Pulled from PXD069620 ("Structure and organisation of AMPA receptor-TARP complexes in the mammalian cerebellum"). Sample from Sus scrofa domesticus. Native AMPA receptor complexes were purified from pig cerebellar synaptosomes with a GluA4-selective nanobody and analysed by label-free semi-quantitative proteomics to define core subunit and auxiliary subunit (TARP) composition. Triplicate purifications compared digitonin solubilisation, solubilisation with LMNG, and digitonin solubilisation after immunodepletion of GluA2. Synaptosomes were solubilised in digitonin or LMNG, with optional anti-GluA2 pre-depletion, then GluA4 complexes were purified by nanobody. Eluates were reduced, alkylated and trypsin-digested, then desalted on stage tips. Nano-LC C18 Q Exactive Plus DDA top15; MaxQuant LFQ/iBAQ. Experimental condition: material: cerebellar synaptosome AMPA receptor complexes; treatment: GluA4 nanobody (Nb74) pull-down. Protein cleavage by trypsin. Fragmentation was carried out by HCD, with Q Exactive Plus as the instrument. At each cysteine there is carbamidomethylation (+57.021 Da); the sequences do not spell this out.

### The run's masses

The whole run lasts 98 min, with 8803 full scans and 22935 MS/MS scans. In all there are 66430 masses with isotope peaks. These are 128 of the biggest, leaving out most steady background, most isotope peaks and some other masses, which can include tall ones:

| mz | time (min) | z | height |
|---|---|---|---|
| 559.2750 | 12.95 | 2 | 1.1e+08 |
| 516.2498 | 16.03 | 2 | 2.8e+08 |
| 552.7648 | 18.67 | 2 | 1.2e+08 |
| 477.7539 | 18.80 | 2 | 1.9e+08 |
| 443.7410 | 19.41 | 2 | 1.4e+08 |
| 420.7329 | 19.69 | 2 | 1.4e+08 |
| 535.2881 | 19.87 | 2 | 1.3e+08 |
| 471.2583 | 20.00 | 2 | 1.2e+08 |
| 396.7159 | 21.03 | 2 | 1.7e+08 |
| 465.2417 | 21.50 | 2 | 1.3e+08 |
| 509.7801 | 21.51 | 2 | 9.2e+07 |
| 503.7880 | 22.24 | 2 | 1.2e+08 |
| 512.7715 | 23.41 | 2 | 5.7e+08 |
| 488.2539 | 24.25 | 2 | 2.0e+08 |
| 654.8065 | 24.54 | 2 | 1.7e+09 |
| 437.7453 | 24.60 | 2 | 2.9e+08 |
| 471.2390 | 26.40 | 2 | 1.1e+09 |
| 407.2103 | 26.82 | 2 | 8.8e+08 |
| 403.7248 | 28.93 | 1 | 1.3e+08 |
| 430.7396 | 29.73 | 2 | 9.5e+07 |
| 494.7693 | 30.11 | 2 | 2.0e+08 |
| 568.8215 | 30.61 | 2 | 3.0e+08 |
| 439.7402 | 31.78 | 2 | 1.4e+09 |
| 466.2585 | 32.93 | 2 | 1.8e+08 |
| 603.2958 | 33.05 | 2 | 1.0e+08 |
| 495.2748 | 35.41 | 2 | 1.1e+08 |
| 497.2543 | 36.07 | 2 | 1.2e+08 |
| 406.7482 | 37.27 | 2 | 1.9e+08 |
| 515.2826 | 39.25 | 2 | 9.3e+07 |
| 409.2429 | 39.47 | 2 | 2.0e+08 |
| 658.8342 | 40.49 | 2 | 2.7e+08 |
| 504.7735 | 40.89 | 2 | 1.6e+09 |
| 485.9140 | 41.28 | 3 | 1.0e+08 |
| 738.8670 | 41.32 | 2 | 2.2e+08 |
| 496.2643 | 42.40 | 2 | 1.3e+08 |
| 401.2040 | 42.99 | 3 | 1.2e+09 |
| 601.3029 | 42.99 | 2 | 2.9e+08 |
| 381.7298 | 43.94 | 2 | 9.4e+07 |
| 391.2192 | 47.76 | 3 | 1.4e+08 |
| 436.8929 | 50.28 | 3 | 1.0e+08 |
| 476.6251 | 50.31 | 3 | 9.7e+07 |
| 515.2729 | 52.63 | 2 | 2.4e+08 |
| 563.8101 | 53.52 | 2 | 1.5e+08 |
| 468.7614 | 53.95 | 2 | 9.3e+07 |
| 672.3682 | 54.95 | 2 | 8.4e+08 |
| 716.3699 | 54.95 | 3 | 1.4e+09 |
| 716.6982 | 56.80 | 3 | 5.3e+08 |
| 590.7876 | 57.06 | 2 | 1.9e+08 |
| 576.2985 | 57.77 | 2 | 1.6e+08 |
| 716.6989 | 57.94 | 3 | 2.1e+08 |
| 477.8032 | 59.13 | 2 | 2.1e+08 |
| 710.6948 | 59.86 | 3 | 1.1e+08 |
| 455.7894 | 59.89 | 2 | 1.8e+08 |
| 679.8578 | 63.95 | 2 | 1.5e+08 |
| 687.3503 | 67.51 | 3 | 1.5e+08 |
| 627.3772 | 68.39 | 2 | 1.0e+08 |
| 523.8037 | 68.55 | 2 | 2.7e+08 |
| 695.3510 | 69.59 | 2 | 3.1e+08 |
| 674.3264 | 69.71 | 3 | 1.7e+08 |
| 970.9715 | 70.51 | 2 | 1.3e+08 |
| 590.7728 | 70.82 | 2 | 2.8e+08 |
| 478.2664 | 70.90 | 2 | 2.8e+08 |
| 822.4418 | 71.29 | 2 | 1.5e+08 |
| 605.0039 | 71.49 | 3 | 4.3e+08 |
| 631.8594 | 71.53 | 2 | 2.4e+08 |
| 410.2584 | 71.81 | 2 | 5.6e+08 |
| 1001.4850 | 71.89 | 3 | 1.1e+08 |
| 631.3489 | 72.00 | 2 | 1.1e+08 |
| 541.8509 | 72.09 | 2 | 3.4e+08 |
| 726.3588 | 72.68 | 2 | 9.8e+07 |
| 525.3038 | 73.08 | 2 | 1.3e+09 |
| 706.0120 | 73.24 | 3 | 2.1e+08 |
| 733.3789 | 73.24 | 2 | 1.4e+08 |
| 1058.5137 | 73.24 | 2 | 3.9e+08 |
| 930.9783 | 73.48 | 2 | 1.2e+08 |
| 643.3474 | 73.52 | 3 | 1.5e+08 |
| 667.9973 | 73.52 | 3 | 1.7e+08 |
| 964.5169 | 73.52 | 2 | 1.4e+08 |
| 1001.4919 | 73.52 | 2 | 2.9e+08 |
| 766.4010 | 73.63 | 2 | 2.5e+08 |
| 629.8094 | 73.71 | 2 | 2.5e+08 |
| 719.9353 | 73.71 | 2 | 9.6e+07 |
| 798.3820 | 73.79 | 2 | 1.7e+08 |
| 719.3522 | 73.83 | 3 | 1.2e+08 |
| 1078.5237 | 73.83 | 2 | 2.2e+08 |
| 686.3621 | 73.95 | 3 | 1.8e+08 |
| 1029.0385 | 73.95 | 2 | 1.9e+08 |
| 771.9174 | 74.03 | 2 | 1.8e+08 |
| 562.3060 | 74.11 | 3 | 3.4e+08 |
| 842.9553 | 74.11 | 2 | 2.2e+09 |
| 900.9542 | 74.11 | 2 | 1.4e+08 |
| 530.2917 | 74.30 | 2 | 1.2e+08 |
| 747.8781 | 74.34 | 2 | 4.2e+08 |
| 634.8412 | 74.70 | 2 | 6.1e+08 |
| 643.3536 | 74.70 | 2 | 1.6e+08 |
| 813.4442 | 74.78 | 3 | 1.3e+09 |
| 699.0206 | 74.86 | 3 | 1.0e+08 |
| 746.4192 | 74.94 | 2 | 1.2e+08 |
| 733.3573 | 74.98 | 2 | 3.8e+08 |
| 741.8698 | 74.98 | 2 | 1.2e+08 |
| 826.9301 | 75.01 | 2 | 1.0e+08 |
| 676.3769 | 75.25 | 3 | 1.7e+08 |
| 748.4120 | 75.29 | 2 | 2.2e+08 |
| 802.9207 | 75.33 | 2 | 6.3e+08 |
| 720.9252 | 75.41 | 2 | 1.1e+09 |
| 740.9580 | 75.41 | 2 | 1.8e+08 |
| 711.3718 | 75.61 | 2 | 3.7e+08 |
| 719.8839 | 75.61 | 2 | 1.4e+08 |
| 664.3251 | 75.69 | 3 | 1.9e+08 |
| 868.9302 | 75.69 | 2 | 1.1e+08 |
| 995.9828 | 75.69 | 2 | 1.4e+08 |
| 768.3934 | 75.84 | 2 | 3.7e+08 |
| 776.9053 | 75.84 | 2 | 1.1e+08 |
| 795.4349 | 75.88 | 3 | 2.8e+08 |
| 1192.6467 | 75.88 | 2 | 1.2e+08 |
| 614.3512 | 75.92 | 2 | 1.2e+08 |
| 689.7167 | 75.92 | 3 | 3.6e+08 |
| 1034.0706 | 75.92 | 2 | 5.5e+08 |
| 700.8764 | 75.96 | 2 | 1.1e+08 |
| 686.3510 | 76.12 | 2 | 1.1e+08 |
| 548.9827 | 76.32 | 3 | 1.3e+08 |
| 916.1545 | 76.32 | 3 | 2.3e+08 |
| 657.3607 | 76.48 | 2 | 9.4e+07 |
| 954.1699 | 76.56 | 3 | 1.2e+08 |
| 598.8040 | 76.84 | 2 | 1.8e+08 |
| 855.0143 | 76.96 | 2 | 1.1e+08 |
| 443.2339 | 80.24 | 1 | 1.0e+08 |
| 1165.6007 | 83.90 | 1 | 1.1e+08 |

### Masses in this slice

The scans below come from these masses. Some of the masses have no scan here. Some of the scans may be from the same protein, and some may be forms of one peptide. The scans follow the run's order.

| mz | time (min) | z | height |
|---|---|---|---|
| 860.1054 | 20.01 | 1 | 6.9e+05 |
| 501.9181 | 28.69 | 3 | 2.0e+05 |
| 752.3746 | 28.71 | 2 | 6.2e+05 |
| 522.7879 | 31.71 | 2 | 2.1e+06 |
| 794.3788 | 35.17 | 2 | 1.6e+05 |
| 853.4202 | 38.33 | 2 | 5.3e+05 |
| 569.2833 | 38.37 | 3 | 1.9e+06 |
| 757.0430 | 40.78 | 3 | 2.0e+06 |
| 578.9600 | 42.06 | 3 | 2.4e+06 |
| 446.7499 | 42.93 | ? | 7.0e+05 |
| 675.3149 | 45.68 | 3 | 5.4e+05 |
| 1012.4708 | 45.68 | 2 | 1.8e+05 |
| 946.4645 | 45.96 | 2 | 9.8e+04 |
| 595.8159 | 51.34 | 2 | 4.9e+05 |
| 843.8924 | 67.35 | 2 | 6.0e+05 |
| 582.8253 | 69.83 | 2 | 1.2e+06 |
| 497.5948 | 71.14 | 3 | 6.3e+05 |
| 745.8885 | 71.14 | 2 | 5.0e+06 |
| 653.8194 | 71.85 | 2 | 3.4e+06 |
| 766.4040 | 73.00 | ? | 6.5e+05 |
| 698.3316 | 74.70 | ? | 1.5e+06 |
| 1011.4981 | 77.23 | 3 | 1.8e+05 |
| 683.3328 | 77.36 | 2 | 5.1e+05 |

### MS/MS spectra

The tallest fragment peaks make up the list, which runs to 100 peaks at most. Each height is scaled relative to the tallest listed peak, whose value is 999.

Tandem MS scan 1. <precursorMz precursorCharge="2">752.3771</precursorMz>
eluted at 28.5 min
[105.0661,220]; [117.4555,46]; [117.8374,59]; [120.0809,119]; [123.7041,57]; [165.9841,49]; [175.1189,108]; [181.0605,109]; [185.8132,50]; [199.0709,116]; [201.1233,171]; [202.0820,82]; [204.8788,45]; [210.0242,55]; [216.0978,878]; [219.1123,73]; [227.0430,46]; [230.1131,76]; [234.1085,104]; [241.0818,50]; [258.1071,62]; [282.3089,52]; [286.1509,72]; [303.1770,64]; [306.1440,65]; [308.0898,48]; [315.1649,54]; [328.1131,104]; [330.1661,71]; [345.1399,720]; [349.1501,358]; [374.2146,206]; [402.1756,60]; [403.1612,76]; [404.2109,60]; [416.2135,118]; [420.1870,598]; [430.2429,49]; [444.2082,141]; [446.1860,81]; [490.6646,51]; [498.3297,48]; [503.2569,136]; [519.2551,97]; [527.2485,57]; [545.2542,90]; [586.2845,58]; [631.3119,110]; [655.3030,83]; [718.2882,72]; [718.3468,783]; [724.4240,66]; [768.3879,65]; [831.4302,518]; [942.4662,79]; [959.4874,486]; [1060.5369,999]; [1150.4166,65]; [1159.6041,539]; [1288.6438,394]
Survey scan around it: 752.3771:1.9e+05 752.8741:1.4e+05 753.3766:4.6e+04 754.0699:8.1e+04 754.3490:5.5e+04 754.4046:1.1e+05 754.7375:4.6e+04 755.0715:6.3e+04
Interpretation: SQEVTQISQEAQR
Reliability: 0.99
Protein: Trifunctional enzyme subunit alpha, mitochondrial (HADHA, Q29554)
Assigned peaks:
y1: 175.1189
b2-NH3: 199.0709
int(VT): 201.1233
b2: 216.0978
int(TQ): 230.1131
int(QE): 258.1071
y2-NH3: 286.1509
y2: 303.1770
b3-NH3: 328.1131
int(EVT): 330.1661
b3: 345.1399
y3: 374.2146
a4: 416.2135
b4: 444.2082
y4: 503.2569
b5-H2O: 527.2485
b5: 545.2542
y5: 631.3119
b6-H2O: 655.3030
y6: 718.3468
b7-H2O: 768.3879
y7: 831.4302
y8-NH3: 942.4662
y8: 959.4874
y9: 1060.5369
y10: 1159.6041
y11: 1288.6438

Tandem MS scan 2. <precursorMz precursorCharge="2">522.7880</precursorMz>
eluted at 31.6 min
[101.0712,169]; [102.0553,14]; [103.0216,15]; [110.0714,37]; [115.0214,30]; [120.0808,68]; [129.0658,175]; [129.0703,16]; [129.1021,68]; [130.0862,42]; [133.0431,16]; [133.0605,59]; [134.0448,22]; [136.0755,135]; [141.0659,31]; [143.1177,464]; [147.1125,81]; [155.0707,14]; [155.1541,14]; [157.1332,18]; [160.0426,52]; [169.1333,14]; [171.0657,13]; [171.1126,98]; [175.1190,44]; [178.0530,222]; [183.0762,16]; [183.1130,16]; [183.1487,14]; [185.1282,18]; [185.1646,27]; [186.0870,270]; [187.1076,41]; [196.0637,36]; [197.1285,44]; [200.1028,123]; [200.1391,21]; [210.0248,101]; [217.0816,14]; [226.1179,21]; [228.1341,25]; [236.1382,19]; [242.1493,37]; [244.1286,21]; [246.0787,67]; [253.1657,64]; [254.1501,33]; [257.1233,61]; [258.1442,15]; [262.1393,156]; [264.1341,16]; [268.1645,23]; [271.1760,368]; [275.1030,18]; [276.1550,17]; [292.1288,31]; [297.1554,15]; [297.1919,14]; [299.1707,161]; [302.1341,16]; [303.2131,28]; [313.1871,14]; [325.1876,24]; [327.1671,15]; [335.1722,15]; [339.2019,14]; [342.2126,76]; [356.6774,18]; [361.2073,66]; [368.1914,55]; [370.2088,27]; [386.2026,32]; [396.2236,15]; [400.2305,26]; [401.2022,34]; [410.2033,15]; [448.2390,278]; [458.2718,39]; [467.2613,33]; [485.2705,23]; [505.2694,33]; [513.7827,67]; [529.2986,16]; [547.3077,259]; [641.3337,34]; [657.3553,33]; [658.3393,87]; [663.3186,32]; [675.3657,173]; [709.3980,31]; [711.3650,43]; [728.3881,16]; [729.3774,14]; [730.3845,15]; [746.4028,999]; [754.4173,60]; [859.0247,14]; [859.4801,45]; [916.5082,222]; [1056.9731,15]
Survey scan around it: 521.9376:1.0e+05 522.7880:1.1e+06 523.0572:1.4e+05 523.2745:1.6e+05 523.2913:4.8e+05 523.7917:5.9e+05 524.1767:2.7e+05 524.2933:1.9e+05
Interpretation: GAGIAQVSVDK
Reliability: 0.99
Protein: Trifunctional enzyme subunit alpha, mitochondrial (HADHA, Q29554)
Assigned peaks:
a2: 101.0712
b2: 129.0658
y1-H2O: 129.1021
y1-NH3: 130.0862
int(GI-CO): 143.1177
y1: 147.1125
int(IA-CO): 157.1332
int(GI): 171.1126
int(IA): 185.1282
b3: 186.0870
int(VS): 187.1076
int(AQ): 200.1028
int(QV-CO): 200.1391
int(QV): 228.1341
int(AGI): 242.1493
y2-H2O: 244.1286
y2: 262.1393
a4: 271.1760
b4: 299.1707
int(SVD): 302.1341
int(IAQ): 313.1871
a5: 342.2126
y3: 361.2073
b5: 370.2088
int(AQVS): 386.2026
int(VSVD): 401.2022
y4: 448.2390
y10-H2O++: 485.2705
parent-H2O++: 513.7827
y5-H2O: 529.2986
y5: 547.3077
y6-H2O: 657.3553
y6-NH3: 658.3393
y6: 675.3657
y7-H2O: 728.3881
y7-NH3: 729.3774
y7: 746.4028
y8: 859.4801
y9: 916.5082

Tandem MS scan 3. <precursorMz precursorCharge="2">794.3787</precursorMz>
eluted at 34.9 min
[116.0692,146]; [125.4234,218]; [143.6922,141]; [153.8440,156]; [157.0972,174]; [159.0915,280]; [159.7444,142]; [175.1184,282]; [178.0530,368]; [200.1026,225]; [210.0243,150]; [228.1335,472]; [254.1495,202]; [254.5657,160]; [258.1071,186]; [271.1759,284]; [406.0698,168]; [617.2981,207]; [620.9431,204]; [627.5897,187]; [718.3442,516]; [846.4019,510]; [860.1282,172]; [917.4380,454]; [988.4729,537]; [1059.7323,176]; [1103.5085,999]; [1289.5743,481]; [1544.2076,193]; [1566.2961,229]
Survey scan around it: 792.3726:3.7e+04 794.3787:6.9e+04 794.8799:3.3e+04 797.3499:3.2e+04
Interpretation: VGAAWDAAQTGQQER
Reliability: 0.99
Protein: Modulator of VRAC current 1 (A0A4X1UQW1)
Assigned peaks:
b2: 157.0972
imm W: 159.0915
y1: 175.1184
int(AQ): 200.1026
b3: 228.1335
int(QE): 258.1071
y5: 617.2981
y6: 718.3442
y7: 846.4019
y8: 917.4380
y9: 988.4729
y10: 1103.5085
y11: 1289.5743

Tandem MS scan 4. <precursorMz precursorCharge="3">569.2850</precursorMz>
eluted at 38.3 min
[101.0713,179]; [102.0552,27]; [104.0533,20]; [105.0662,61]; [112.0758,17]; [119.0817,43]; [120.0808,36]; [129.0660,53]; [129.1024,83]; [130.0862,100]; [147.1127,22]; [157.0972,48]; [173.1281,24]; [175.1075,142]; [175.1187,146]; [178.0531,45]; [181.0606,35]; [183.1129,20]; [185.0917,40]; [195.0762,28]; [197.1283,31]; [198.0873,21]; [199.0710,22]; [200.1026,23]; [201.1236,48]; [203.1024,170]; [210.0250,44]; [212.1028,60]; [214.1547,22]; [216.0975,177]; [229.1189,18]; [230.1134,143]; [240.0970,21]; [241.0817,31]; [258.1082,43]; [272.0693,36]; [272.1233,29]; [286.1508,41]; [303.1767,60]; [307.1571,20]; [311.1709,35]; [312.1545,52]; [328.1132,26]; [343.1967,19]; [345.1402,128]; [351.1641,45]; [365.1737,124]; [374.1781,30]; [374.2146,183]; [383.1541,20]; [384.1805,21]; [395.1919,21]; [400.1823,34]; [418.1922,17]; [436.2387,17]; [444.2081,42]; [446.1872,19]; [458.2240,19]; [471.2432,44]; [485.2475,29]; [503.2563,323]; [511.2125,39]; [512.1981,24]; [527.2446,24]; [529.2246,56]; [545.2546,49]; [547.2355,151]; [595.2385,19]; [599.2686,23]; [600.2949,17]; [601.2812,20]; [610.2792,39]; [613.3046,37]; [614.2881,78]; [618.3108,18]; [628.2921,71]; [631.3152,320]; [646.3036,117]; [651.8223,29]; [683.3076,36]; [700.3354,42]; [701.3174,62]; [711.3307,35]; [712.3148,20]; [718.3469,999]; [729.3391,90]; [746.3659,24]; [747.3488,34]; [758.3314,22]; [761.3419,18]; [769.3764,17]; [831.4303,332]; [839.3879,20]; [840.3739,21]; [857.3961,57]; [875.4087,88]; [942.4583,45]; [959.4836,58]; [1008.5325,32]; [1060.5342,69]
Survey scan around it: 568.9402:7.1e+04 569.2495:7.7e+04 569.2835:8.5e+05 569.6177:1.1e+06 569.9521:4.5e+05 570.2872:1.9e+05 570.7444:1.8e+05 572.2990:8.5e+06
Against scan 1, this peptide measures about 202.09 Da heavier. The peaks in common include scan 1's y2, y3, y4, y5, y6, y7, y8 and y9. Shifted by that mass: that scan's b2 to 418.1922 (b4 here), b3 to 547.2355 (b5 here), b4 to 646.3036 (b6 here), b5 to 747.3488 (b7 here).
Interpretation: TTSQEVTQISQEAQR
Reliability: 0.99
Protein: Trifunctional enzyme subunit alpha, mitochondrial (HADHA, Q29554)
Assigned peaks:
imm Q: 101.0713
imm E: 102.0552
int(VT-CO): 173.1281
a2: 175.1075
y1: 175.1187
int(VT-H2O): 183.1129
b2-H2O: 185.0917
int(SQ-H2O): 198.0873
int(AQ): 200.1026
int(VT): 201.1236
b2: 203.1024
int(TQ-H2O): 212.1028
int(SQ): 216.0975
int(EV): 229.1189
int(TQ): 230.1134
int(QE-H2O): 240.0970
int(QE): 258.1082
b3-H2O: 272.1233
y2-NH3: 286.1508
y2: 303.1767
y5-H2O++: 307.1571
int(TQI): 343.1967
int(SQE): 345.1402
y6-NH3++: 351.1641
y3: 374.2146
b4-H2O: 400.1823
b4: 418.1922
int(SQEV): 444.2081
int(TSQE): 446.1872
int(QEVT): 458.2240
y8-H2O++: 471.2432
y4-H2O: 485.2475
y4: 503.2563
b5-H2O: 529.2246
b5: 547.2355
y5-H2O: 613.3046
y5-NH3: 614.2881
a6: 618.3108
b6-H2O: 628.2921
y5: 631.3152
b6: 646.3036
y6-H2O: 700.3354
y6-NH3: 701.3174
y6: 718.3469
b7-H2O: 729.3391
b7: 747.3488
y7: 831.4303
b8-H2O: 857.3961
b8: 875.4087
y8-NH3: 942.4583
y8: 959.4836
y9: 1060.5342

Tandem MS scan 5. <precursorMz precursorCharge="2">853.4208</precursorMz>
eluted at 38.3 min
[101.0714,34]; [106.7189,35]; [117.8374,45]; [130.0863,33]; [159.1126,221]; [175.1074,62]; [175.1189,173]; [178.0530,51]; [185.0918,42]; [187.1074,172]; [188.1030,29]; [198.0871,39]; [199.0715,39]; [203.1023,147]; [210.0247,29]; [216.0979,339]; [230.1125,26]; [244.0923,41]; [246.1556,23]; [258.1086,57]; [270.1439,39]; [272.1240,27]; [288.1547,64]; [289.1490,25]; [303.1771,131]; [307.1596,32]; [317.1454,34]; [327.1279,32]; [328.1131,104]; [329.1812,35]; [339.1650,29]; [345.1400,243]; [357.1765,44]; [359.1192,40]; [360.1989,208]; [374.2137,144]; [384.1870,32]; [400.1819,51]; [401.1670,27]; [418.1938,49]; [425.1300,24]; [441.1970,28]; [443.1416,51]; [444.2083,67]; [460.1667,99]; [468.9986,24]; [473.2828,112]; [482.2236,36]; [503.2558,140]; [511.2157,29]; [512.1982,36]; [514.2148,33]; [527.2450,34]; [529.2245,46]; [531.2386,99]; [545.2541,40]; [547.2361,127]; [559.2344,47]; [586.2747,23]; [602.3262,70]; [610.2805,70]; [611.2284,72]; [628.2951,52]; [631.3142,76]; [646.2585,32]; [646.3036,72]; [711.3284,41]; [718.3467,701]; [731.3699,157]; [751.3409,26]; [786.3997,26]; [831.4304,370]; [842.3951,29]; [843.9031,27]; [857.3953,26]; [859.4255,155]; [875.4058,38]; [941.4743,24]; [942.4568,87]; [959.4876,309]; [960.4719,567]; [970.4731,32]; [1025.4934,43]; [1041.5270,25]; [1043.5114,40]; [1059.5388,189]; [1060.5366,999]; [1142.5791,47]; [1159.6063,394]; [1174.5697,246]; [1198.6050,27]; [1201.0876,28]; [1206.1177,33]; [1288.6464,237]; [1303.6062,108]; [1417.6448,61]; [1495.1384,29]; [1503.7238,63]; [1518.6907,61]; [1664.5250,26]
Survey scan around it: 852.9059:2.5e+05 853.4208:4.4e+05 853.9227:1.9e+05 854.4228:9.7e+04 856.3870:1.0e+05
Same neutral mass as scan 4, in a different charge state and at about the same time. The peaks in common include scan 4's y2, y3, y4, y5, y6, y7, y8 and y9.
Interpretation: TTSQEVTQISQEAQR
Reliability: 0.99
Protein: Trifunctional enzyme subunit alpha, mitochondrial (HADHA, Q29554)
Assigned peaks:
imm Q: 101.0714
a2: 175.1074
y1: 175.1189
b2-H2O: 185.0918
int(SQ-CO): 188.1030
int(SQ-H2O): 198.0871
b2: 203.1023
int(SQ): 216.0979
int(TQ): 230.1125
int(QE): 258.1086
b3-H2O: 272.1240
y2: 303.1771
int(TSQ): 317.1454
int(SQE-H2O): 327.1279
int(VTQ): 329.1812
int(QEV-H2O): 339.1650
int(SQE): 345.1400
int(QEV): 357.1765
y3: 374.2137
b4-H2O: 400.1819
b4-NH3: 401.1670
b4: 418.1938
int(SQEV): 444.2083
y4: 503.2558
b5-H2O: 529.2245
b5: 547.2361
b6-H2O: 628.2951
y5: 631.3142
b6: 646.3036
y6: 718.3467
y7: 831.4304
b8-H2O: 857.3953
b8: 875.4058
y8-H2O: 941.4743
y8-NH3: 942.4568
y8: 959.4876
b9-H2O: 970.4731
y9-NH3: 1043.5114
y9: 1060.5366
y10-NH3: 1142.5791
y10: 1159.6063
y11: 1288.6464
y13: 1503.7238

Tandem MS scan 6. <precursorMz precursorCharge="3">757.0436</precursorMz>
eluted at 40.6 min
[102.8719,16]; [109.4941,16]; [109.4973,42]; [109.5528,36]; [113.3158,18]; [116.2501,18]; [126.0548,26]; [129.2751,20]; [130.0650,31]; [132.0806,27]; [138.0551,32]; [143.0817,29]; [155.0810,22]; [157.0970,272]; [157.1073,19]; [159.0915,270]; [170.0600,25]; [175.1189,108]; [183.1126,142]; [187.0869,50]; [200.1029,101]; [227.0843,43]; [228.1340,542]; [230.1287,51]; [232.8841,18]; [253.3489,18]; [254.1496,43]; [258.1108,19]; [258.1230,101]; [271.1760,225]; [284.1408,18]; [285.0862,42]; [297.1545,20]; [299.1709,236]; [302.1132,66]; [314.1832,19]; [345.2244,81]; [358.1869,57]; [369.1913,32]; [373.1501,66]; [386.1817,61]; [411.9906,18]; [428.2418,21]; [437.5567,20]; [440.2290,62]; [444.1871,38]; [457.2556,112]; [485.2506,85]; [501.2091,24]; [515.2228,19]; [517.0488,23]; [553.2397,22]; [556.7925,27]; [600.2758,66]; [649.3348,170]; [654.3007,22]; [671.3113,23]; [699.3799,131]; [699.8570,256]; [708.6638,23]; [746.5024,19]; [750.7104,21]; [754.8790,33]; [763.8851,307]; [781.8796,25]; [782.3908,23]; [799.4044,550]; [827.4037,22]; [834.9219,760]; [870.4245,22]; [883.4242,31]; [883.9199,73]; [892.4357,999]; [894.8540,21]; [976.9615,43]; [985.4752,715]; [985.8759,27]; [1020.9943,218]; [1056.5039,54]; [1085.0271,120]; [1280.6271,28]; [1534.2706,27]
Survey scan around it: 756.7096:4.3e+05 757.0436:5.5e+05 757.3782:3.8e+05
Interpretation: VGAAWDAAQTGQQERPAGEVAR selected as M+1
Reliability: 0.99
Protein: Modulator of VRAC current 1 (A0A4X1UQW1)
Assigned peaks:
int(AA): 143.0817
b2: 157.0970
y1-H2O: 157.1073
imm W: 159.0915
y1: 175.1189
int(AQ): 200.1029
b3: 228.1340
int(AW-CO): 230.1287
int(AW): 258.1230
a4: 271.1760
b4: 299.1709
int(WD): 302.1132
y3: 345.2244
int(AWD): 373.1501
int(GAAW): 386.1817
y8++: 428.2418
int(AAWD): 444.1871
a5: 457.2556
b5: 485.2506
y10++: 556.7925
b6: 600.2758
y12++: 649.3348
b7: 671.3113
y7: 699.3799
y13++: 699.8570
parent-H2O+++: 750.7104
y14-H2O++: 754.8790
y14++: 763.8851
y15++: 799.4044
y16++: 834.9219
y17-H2O++: 883.4242
y17-NH3++: 883.9199
y17++: 892.4357
y18-NH3++: 976.9615
y18++: 985.4752
y19++: 1020.9943
y20++: 1056.5039
y21++: 1085.0271
y12-NH3: 1280.6271

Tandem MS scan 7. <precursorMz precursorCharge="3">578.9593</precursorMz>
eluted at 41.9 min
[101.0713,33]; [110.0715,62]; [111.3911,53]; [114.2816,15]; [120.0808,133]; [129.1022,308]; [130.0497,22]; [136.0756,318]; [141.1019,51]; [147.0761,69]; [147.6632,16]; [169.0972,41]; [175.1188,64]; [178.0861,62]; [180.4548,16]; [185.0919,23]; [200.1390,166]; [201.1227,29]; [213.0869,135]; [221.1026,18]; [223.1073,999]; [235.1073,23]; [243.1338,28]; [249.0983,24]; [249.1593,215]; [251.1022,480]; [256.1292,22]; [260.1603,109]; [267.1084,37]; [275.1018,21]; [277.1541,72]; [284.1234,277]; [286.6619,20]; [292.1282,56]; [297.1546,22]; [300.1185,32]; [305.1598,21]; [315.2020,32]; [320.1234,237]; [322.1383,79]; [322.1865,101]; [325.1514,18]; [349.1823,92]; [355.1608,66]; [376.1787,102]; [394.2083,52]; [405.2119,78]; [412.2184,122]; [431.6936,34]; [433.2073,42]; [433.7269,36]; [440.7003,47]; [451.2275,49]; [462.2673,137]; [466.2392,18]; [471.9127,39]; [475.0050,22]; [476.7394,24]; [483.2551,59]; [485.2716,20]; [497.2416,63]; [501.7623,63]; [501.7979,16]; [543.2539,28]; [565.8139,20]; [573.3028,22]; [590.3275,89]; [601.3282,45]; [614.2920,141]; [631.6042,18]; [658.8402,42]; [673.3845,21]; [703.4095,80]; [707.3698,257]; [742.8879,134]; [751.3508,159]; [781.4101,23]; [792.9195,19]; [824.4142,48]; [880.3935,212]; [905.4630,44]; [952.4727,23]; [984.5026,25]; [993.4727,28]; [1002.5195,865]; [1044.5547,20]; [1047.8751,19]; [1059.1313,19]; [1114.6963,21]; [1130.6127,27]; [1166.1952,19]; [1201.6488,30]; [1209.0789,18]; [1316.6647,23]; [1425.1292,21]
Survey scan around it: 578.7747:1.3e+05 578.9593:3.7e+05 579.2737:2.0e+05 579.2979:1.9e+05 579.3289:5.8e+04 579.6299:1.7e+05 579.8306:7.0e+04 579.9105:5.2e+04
Interpretation: SYAPDAKPSDLQLSSR
Reliability: 0.99
Protein: Modulator of VRAC current 1 (A0A4X1UQW1)
Assigned peaks:
imm Q: 101.0713
imm Y: 136.0756
int(AP-CO): 141.1019
int(AP): 169.0972
y1: 175.1188
int(PS): 185.0919
int(AK): 200.1390
int(LS): 201.1227
int(PD): 213.0869
a2: 223.1073
int(YA): 235.1073
b2: 251.1022
int(APD): 284.1234
y5-H2O++: 286.6619
int(PSD): 300.1185
b3: 322.1383
y3: 349.1823
int(APDA): 355.1608
int(PDAK): 412.2184
y4: 462.2673
y13+++: 471.9127
y9++: 501.7623
y10++: 565.8139
y5-NH3: 573.3028
y5: 590.3275
y11++: 601.3282
y12++: 658.8402
y6: 703.4095
y13++: 707.3698
y14++: 742.8879
y15++: 824.4142
y8: 905.4630
y9-H2O: 984.5026
y9: 1002.5195
y10: 1130.6127
y11: 1201.6488
y12: 1316.6647

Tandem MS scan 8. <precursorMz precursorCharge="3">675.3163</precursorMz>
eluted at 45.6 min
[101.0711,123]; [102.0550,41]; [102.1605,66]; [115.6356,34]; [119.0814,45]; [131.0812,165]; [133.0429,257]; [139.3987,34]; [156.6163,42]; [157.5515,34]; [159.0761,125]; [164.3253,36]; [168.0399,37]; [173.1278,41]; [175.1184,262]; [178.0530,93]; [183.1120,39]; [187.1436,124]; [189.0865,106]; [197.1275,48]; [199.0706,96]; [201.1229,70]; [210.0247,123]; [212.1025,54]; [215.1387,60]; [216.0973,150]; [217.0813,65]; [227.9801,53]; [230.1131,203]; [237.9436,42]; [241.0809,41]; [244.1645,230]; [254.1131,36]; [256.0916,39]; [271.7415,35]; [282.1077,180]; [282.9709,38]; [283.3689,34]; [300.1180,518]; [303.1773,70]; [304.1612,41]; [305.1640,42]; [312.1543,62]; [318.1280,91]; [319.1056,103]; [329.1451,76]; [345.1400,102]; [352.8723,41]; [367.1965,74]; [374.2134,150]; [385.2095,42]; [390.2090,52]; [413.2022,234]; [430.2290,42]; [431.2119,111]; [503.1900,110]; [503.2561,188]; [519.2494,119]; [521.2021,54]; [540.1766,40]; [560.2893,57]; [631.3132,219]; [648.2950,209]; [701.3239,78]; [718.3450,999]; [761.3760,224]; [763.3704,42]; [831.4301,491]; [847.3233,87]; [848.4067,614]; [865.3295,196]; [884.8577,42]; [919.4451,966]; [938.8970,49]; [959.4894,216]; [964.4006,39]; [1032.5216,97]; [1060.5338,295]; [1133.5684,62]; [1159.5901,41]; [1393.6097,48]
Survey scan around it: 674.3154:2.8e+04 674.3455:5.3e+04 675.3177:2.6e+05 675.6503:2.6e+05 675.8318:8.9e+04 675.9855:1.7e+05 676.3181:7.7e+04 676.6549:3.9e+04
Against scan 4, this peptide measures about 318.09 Da heavier. The peaks in common include scan 4's y2, y3, y4, y5, y6, y7, y8 and y9. Shifted by that mass: scan 4's b2 to 521.2021 (b5 here), b5 to 865.3295 (b8 here), b6 to 964.4006 (b9 here).
Interpretation: SACTTSQEVTQISQEAQR
Reliability: 0.99
Protein: Trifunctional enzyme subunit alpha, mitochondrial (HADHA, Q29554)
Assigned peaks:
imm Q: 101.0711
imm E: 102.0550
a2: 131.0812
imm C(cam): 133.0429
b2: 159.0761
y1: 175.1184
y2: 303.1773
b3: 319.1056
int(QEA): 329.1451
int(SQE): 345.1400
y3: 374.2134
int(TQIS): 430.2290
b5-H2O: 503.1900
y4: 503.2561
b5: 521.2021
y5: 631.3132
y6-NH3: 701.3239
y6: 718.3450
y7: 831.4301
b8-H2O: 847.3233
b8: 865.3295
y8: 959.4894
b9: 964.4006
y9: 1060.5338
b13: 1393.6097

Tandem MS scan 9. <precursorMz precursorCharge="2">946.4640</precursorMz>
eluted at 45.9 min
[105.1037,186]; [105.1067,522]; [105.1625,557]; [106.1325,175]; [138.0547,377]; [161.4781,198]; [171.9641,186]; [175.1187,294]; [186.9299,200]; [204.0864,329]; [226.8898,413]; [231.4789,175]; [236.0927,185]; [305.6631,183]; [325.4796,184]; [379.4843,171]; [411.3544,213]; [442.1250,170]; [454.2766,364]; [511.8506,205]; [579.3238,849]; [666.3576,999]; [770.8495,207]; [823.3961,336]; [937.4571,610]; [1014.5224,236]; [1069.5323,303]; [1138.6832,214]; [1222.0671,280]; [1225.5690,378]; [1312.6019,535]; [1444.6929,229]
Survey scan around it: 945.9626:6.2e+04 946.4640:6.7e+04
Interpretation: IPSRPDISSDEDIQYR selected as M+1
Reliability: 0.90
Protein: Trifunctional enzyme subunit alpha, mitochondrial (HADHA, Q29554)
Assigned peaks:
y1: 175.1187
b4: 454.2766
y4: 579.3238
b6: 666.3576
y6: 823.3961
parent-NH3++: 937.4571
y10: 1225.5690
b12: 1312.6019

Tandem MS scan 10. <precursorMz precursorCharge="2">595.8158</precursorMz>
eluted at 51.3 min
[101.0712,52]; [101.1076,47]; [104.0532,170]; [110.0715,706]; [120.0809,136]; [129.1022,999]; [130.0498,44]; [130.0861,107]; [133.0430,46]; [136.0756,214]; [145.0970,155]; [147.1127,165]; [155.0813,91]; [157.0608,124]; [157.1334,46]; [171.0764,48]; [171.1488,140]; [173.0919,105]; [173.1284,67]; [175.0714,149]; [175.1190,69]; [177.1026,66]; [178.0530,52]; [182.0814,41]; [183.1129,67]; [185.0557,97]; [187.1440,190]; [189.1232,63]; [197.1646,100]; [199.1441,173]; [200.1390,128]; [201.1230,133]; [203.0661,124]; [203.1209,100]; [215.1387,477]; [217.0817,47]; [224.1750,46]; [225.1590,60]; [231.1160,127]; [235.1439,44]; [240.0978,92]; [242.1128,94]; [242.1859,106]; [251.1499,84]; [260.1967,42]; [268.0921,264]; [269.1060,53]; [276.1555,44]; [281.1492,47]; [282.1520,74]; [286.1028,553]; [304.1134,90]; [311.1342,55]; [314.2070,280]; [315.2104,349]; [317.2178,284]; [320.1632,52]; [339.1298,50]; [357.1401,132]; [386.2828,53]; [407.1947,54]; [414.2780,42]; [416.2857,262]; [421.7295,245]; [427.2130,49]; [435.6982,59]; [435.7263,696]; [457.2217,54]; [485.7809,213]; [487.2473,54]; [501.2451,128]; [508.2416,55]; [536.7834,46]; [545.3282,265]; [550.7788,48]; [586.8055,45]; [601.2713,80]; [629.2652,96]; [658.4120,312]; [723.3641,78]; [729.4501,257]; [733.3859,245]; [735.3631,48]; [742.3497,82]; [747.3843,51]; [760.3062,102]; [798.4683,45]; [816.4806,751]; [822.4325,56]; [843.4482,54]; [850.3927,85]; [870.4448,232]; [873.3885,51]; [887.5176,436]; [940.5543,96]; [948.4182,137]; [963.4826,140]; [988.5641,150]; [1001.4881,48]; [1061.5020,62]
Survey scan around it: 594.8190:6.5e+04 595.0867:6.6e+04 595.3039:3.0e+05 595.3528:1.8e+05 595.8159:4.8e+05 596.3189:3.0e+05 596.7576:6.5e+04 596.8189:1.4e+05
Interpretation: DSTASAIEVGLK
Reliability: 0.99
Protein: a variant or close relative of Trifunctional enzyme subunit alpha, mitochondrial (HADHA, Q29554)
Assigned peaks:
imm K: 101.1076
y1-H2O: 129.1022
y1-NH3: 130.0861
y1: 147.1127
a2: 175.0714
b2-H2O: 185.0557
b2: 203.0661
y2-H2O: 242.1859
y2: 260.1967
b3-H2O: 286.1028
b3: 304.1134
y3: 317.2178
b4-H2O: 357.1401
y4: 416.2857
y10-H2O++: 485.7809
y5: 545.3282
parent-H2O++: 586.8055
y6: 658.4120
y7: 729.4501
y8-H2O: 798.4683
y8: 816.4806
y9: 887.5176
y10: 988.5641

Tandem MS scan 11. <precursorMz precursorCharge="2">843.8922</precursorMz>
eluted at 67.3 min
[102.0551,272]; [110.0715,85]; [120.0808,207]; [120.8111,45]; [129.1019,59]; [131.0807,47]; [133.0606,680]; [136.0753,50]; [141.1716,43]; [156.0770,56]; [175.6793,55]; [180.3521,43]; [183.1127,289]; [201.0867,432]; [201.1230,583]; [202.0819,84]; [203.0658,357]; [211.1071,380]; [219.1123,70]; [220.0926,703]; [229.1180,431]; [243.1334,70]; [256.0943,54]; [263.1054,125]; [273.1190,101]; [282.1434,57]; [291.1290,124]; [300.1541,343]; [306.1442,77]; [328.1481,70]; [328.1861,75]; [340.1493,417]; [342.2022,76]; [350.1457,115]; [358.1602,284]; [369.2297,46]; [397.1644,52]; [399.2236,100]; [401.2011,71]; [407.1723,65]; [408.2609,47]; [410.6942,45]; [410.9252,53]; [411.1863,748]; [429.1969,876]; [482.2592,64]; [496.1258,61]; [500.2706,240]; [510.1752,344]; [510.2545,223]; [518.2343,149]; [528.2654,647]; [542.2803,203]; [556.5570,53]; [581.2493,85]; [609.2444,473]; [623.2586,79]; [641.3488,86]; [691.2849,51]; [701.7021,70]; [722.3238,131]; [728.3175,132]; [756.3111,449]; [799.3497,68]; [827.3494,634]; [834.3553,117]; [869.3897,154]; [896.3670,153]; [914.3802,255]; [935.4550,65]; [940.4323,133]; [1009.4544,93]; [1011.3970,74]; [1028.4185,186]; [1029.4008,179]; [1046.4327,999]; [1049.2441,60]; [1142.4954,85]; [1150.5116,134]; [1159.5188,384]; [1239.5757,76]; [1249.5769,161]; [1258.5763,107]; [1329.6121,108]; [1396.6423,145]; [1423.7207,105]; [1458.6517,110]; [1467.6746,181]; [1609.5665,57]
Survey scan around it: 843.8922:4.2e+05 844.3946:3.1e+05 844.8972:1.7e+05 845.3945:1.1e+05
Interpretation: EVEAVIPDHCVFASN
Reliability: 0.99
Protein: Trifunctional enzyme subunit alpha, mitochondrial (HADHA, Q29554)
Assigned peaks:
a1: 102.0551
imm H: 110.0715
imm F: 120.0808
y1: 133.0606
int(EA): 201.0867
a2: 201.1230
y2-H2O: 202.0819
y2-NH3: 203.0658
b2-H2O: 211.1071
int(FA): 219.1123
y2: 220.0926
b2: 229.1180
y3-H2O: 273.1190
int(VEA-H2O): 282.1434
y3: 291.1290
int(VEA): 300.1541
int(FAS): 306.1442
b3-H2O: 340.1493
int(PDH): 350.1457
b3: 358.1602
int(HCV): 397.1644
int(VEAV): 399.2236
a4: 401.2011
int(CVF): 407.1723
b4-H2O: 411.1863
b4: 429.1969
a5: 500.2706
int(PDHC): 510.1752
b5-H2O: 510.2545
b5: 528.2654
int(PDHCV): 609.2444
b6: 641.3488
int(PDHCVF): 756.3111
y7: 834.3553
y9-H2O: 1028.4185
y9-NH3: 1029.4008
y9: 1046.4327
y10-NH3: 1142.4954
b10: 1150.5116
y10: 1159.5188
b11: 1249.5769
y11: 1258.5763
y12: 1329.6121
b12: 1396.6423
y13: 1458.6517
b13: 1467.6746

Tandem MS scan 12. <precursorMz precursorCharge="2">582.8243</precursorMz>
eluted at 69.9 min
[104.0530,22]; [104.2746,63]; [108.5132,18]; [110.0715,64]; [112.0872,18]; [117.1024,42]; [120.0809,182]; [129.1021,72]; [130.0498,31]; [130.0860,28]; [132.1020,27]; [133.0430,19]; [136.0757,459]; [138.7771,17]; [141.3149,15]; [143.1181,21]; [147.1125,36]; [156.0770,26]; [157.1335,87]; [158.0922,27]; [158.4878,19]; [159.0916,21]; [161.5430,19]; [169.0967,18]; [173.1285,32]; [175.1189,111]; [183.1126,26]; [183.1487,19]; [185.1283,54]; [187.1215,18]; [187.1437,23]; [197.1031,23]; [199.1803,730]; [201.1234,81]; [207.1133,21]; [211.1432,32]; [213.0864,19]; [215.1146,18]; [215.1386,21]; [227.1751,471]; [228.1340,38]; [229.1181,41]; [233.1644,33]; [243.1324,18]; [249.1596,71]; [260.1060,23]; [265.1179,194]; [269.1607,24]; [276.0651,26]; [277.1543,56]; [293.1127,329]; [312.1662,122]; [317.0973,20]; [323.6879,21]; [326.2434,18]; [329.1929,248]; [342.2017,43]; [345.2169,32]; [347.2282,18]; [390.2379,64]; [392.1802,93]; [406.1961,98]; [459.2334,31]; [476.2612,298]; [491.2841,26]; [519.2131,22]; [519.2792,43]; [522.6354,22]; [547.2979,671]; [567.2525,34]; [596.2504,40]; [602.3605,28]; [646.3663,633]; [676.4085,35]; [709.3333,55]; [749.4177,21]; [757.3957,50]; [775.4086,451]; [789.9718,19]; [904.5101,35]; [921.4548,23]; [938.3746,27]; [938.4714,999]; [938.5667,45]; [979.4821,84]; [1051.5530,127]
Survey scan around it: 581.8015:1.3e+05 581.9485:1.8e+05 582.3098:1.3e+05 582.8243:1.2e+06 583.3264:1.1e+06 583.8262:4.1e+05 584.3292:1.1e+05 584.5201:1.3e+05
Interpretation: ILYEVAFPGR
Reliability: 0.99
Protein: Modulator of VRAC current 1 (A0A4X1UQW1)
Assigned peaks:
imm R-NH3: 112.0872
imm F: 120.0809
imm Y: 136.0757
y1-NH3: 158.0922
y1: 175.1189
a2: 199.1803
int(EV-CO): 201.1234
y2-NH3: 215.1146
b2: 227.1751
int(EV): 229.1181
int(LY-CO): 249.1596
int(YE-CO): 265.1179
int(LY): 277.1543
int(YE): 293.1127
y3-NH3: 312.1662
y6++: 323.6879
y3: 329.1929
b3: 390.2379
int(YEV): 392.1802
int(LYE): 406.1961
y4-NH3: 459.2334
y4: 476.2612
a4: 491.2841
b4: 519.2792
y5: 547.2979
y6: 646.3663
y7-H2O: 757.3957
y7: 775.4086
y8: 938.4714
y9: 1051.5530

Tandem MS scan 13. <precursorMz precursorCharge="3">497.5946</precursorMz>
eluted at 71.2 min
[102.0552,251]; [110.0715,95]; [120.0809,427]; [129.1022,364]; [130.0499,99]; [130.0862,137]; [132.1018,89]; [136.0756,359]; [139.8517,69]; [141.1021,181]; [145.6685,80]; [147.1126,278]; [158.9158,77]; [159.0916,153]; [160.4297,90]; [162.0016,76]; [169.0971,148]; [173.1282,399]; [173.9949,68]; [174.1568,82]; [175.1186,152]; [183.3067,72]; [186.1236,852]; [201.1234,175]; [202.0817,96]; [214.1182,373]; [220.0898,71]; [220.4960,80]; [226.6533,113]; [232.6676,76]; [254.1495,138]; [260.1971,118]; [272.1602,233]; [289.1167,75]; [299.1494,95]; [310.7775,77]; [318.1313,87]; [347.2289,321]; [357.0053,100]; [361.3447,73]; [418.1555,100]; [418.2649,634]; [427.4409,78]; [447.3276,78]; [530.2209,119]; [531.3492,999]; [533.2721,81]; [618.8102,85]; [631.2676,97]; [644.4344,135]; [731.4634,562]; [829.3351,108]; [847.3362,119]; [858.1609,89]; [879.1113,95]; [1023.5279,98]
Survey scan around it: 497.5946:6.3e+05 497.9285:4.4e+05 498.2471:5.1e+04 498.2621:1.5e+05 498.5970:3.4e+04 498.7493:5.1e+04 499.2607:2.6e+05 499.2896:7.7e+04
Interpretation: NVNSDTESILASLK
Reliability: 0.99
Protein: Trifunctional enzyme subunit alpha, mitochondrial (HADHA, Q29554)
Assigned peaks:
imm E: 102.0552
y1-H2O: 129.1022
y1-NH3: 130.0862
y1: 147.1126
a2: 186.1236
y4-NH3++: 201.1234
int(NS): 202.0817
b2: 214.1182
int(LAS-H2O): 254.1495
y2: 260.1971
int(LAS): 272.1602
int(TES): 318.1313
y3: 347.2289
int(NSDT): 418.1555
y4: 418.2649
b5: 530.2209
y5: 531.3492
b6: 631.2676
y6: 644.4344
y7: 731.4634
b8-H2O: 829.3351
b8: 847.3362

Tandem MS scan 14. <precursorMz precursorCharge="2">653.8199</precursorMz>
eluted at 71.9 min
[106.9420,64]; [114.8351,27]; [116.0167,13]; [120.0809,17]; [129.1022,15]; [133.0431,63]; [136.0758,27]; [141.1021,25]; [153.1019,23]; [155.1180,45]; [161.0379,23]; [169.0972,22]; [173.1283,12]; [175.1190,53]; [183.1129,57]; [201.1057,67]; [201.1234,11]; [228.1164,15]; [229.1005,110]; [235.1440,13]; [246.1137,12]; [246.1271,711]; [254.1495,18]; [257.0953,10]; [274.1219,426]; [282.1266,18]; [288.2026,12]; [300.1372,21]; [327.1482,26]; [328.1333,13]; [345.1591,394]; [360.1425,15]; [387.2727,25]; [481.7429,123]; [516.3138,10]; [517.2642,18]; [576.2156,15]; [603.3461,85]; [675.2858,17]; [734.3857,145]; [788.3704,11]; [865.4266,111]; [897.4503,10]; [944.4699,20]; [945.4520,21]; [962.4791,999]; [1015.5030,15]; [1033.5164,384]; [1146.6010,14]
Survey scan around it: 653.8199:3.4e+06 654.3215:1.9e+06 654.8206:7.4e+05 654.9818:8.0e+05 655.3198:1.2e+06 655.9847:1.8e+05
Interpretation: CLAPMMSEVLR
Reliability: 0.99
Protein: Trifunctional enzyme subunit alpha, mitochondrial (HADHA, Q29554)
Assigned peaks:
a1: 133.0431
int(AP-CO): 141.1021
int(AP): 169.0972
y1: 175.1190
int(PM-CO): 201.1057
int(PM): 229.1005
a2: 246.1271
b2: 274.1219
y2: 288.2026
int(APM): 300.1372
b3-H2O: 327.1482
b3: 345.1591
int(PMM): 360.1425
y3: 387.2727
y8++: 481.7429
y4: 516.3138
y9++: 517.2642
int(PMMSE): 576.2156
y5: 603.3461
int(PMMSEV): 675.2858
y6: 734.3857
y7: 865.4266
y8-H2O: 944.4699
y8-NH3: 945.4520
y8: 962.4791
y9-H2O: 1015.5030
y9: 1033.5164
y10: 1146.6010

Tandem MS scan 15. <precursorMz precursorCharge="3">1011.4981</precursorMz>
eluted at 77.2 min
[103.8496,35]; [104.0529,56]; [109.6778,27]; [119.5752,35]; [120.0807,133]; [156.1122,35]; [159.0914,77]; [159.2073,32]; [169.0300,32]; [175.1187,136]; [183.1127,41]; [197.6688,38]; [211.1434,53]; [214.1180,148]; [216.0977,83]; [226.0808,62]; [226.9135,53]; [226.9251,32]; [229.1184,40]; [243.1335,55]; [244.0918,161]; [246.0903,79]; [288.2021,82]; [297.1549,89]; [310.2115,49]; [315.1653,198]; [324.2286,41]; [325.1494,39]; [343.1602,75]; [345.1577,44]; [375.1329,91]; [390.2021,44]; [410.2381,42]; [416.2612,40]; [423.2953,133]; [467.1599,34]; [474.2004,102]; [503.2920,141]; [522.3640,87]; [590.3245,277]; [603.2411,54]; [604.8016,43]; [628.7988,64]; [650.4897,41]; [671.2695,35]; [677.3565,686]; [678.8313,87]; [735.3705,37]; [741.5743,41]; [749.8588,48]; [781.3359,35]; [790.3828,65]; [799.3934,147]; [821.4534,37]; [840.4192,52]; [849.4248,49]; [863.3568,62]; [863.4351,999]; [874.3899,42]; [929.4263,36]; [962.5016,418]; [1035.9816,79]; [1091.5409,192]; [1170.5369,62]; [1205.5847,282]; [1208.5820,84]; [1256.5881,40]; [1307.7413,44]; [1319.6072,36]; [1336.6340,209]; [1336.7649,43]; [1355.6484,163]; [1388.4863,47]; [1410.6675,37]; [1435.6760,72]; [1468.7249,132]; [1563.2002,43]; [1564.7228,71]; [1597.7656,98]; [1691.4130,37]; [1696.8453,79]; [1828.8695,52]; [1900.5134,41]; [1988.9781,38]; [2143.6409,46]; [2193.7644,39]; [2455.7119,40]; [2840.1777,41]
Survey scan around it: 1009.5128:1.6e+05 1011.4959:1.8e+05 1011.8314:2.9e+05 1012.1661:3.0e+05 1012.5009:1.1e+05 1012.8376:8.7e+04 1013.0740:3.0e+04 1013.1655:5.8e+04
Interpretation: VNTLGQELHSEFIEVMNEVWSSSQIR
Reliability: 0.99
Protein: Trifunctional enzyme subunit alpha, mitochondrial (HADHA, Q29554)
Assigned peaks:
imm M: 104.0529
imm F: 120.0807
imm W: 159.0914
y1: 175.1187
b2: 214.1180
int(NT): 216.0977
int(NE-H2O): 226.0808
int(EV): 229.1184
int(EL): 243.1335
int(NE): 244.0918
int(MN): 246.0903
y2: 288.2021
b3-H2O: 297.1549
b3: 315.1653
int(NEV-H2O): 325.1494
int(NEV): 343.1602
int(VMN): 345.1577
int(MNE): 375.1329
int(EFI): 390.2021
b4-H2O: 410.2381
y3: 416.2612
int(EVMN): 474.2004
y4: 503.2920
y5: 590.3245
b11++: 604.8016
y6: 677.3565
b14-H2O++: 790.3828
b14++: 799.3934
b15-NH3++: 840.4192
y7: 863.4351
y8: 962.5016
b18++: 1035.9816
y9: 1091.5409
y10: 1205.5847
b11: 1208.5820
b22-H2O++: 1256.5881
y11-NH3: 1319.6072
y11: 1336.6340
b12: 1355.6484
y12: 1435.6760
b13: 1468.7249
y13: 1564.7228
b14: 1597.7656
b15: 1696.8453

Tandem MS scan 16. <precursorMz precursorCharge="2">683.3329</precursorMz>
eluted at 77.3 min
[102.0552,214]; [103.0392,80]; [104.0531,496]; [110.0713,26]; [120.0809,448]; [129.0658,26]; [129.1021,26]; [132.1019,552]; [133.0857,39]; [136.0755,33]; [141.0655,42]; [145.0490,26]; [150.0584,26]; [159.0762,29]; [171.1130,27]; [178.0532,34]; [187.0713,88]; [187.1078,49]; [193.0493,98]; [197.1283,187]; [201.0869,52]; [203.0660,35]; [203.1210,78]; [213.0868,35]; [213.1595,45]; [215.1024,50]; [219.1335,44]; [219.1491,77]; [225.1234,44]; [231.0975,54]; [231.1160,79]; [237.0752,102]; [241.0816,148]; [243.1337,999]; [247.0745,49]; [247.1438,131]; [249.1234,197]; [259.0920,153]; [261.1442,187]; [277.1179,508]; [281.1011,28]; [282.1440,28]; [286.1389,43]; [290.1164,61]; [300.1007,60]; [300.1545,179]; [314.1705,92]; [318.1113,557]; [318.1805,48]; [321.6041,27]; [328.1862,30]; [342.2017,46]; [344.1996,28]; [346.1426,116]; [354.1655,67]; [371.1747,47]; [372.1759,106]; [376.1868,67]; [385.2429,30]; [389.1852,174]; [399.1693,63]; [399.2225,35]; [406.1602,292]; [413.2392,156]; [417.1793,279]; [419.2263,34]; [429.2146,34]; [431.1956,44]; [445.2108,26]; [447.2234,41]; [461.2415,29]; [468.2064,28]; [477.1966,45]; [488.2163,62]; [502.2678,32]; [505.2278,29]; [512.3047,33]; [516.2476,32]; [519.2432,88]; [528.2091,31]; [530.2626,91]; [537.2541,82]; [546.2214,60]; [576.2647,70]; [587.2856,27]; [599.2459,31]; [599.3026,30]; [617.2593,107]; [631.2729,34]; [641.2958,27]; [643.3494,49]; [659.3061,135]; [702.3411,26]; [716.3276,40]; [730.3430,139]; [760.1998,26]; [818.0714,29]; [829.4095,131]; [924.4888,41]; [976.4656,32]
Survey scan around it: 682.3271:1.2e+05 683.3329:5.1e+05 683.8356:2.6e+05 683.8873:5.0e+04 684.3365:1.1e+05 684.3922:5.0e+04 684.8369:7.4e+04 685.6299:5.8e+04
Interpretation: ADMVIEAVFEEL
Reliability: 0.99
Protein: Trifunctional enzyme subunit alpha, mitochondrial (HADHA, Q29554)
Assigned peaks:
imm E: 102.0552
imm M: 104.0531
imm F: 120.0809
y1: 132.1019
a2: 159.0762
int(AV): 171.1130
b2: 187.0713
int(EA): 201.0869
int(MV-CO): 203.1210
int(VI): 213.1595
int(VF-CO): 219.1491
int(EE-CO): 231.0975
int(MV): 231.1160
int(EE-H2O): 241.0816
y2-H2O: 243.1337
int(DM): 247.0745
int(VF): 247.1438
int(FE-CO): 249.1234
int(EE): 259.0920
y2: 261.1442
int(FE): 277.1179
int(EAV-H2O): 282.1440
a3: 290.1164
b3-H2O: 300.1007
int(EAV): 300.1545
int(IEA): 314.1705
b3: 318.1113
int(AVF): 318.1805
int(VIE): 342.2017
int(MVI): 344.1996
int(DMV): 346.1426
y3-H2O: 372.1759
int(VFE): 376.1868
a4: 389.1852
b4-H2O: 399.1693
int(FEE): 406.1602
int(VIEA): 413.2392
b4: 417.1793
int(EAVF): 447.2234
a5: 502.2678
int(VFEE): 505.2278
y4-H2O: 519.2432
b5: 530.2626
y4: 537.2541
b6-H2O: 641.2958
b6: 659.3061
b7: 730.3430
b8: 829.4095

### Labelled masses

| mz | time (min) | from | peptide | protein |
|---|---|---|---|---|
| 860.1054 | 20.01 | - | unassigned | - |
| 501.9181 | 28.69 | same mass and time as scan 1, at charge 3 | SQEVTQISQEAQR | HADHA |
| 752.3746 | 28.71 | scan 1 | SQEVTQISQEAQR | HADHA |
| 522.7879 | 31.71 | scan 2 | GAGIAQVSVDK | HADHA |
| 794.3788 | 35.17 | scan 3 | VGAAWDAAQTGQQER | Modulator of VRAC current 1 (A0A4X1UQW1) |
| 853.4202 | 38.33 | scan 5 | TTSQEVTQISQEAQR | HADHA |
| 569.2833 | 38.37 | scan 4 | TTSQEVTQISQEAQR | HADHA |
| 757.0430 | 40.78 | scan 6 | VGAAWDAAQTGQQERPAGEVAR selected as M+1 | Modulator of VRAC current 1 (A0A4X1UQW1) |
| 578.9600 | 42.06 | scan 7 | SYAPDAKPSDLQLSSR | Modulator of VRAC current 1 (A0A4X1UQW1) |
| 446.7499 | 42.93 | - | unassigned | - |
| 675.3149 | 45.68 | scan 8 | SACTTSQEVTQISQEAQR | HADHA |
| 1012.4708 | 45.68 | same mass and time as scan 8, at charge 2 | SACTTSQEVTQISQEAQR | HADHA |
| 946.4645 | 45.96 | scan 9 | IPSRPDISSDEDIQYR selected as M+1 | HADHA |
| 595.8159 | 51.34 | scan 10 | DSTASAIEVGLK | a variant or close relative of HADHA |
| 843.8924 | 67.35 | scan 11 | EVEAVIPDHCVFASN | HADHA |
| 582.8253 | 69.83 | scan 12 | ILYEVAFPGR | Modulator of VRAC current 1 (A0A4X1UQW1) |
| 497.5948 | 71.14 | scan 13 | NVNSDTESILASLK | HADHA |
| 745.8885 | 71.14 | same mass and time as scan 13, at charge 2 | NVNSDTESILASLK | HADHA |
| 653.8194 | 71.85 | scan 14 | CLAPMMSEVLR | HADHA |
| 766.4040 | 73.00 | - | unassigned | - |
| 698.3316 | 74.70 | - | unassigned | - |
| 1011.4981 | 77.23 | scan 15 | VNTLGQELHSEFIEVMNEVWSSSQIR | HADHA |
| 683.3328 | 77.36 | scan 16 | ADMVIEAVFEEL | HADHA |

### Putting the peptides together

- Scans 1, 2, 4, 5, 8, 9, 10, 11, 13, 14, 15 and 16: 11 peptides of Trifunctional enzyme subunit alpha, mitochondrial (HADHA, Q29554) or of its close relatives.
- Scans 3, 6, 7 and 12: 4 peptides of Modulator of VRAC current 1 (A0A4X1UQW1). These scans cover residues 28-43, 184-193 and 331-352 of its 373 residues.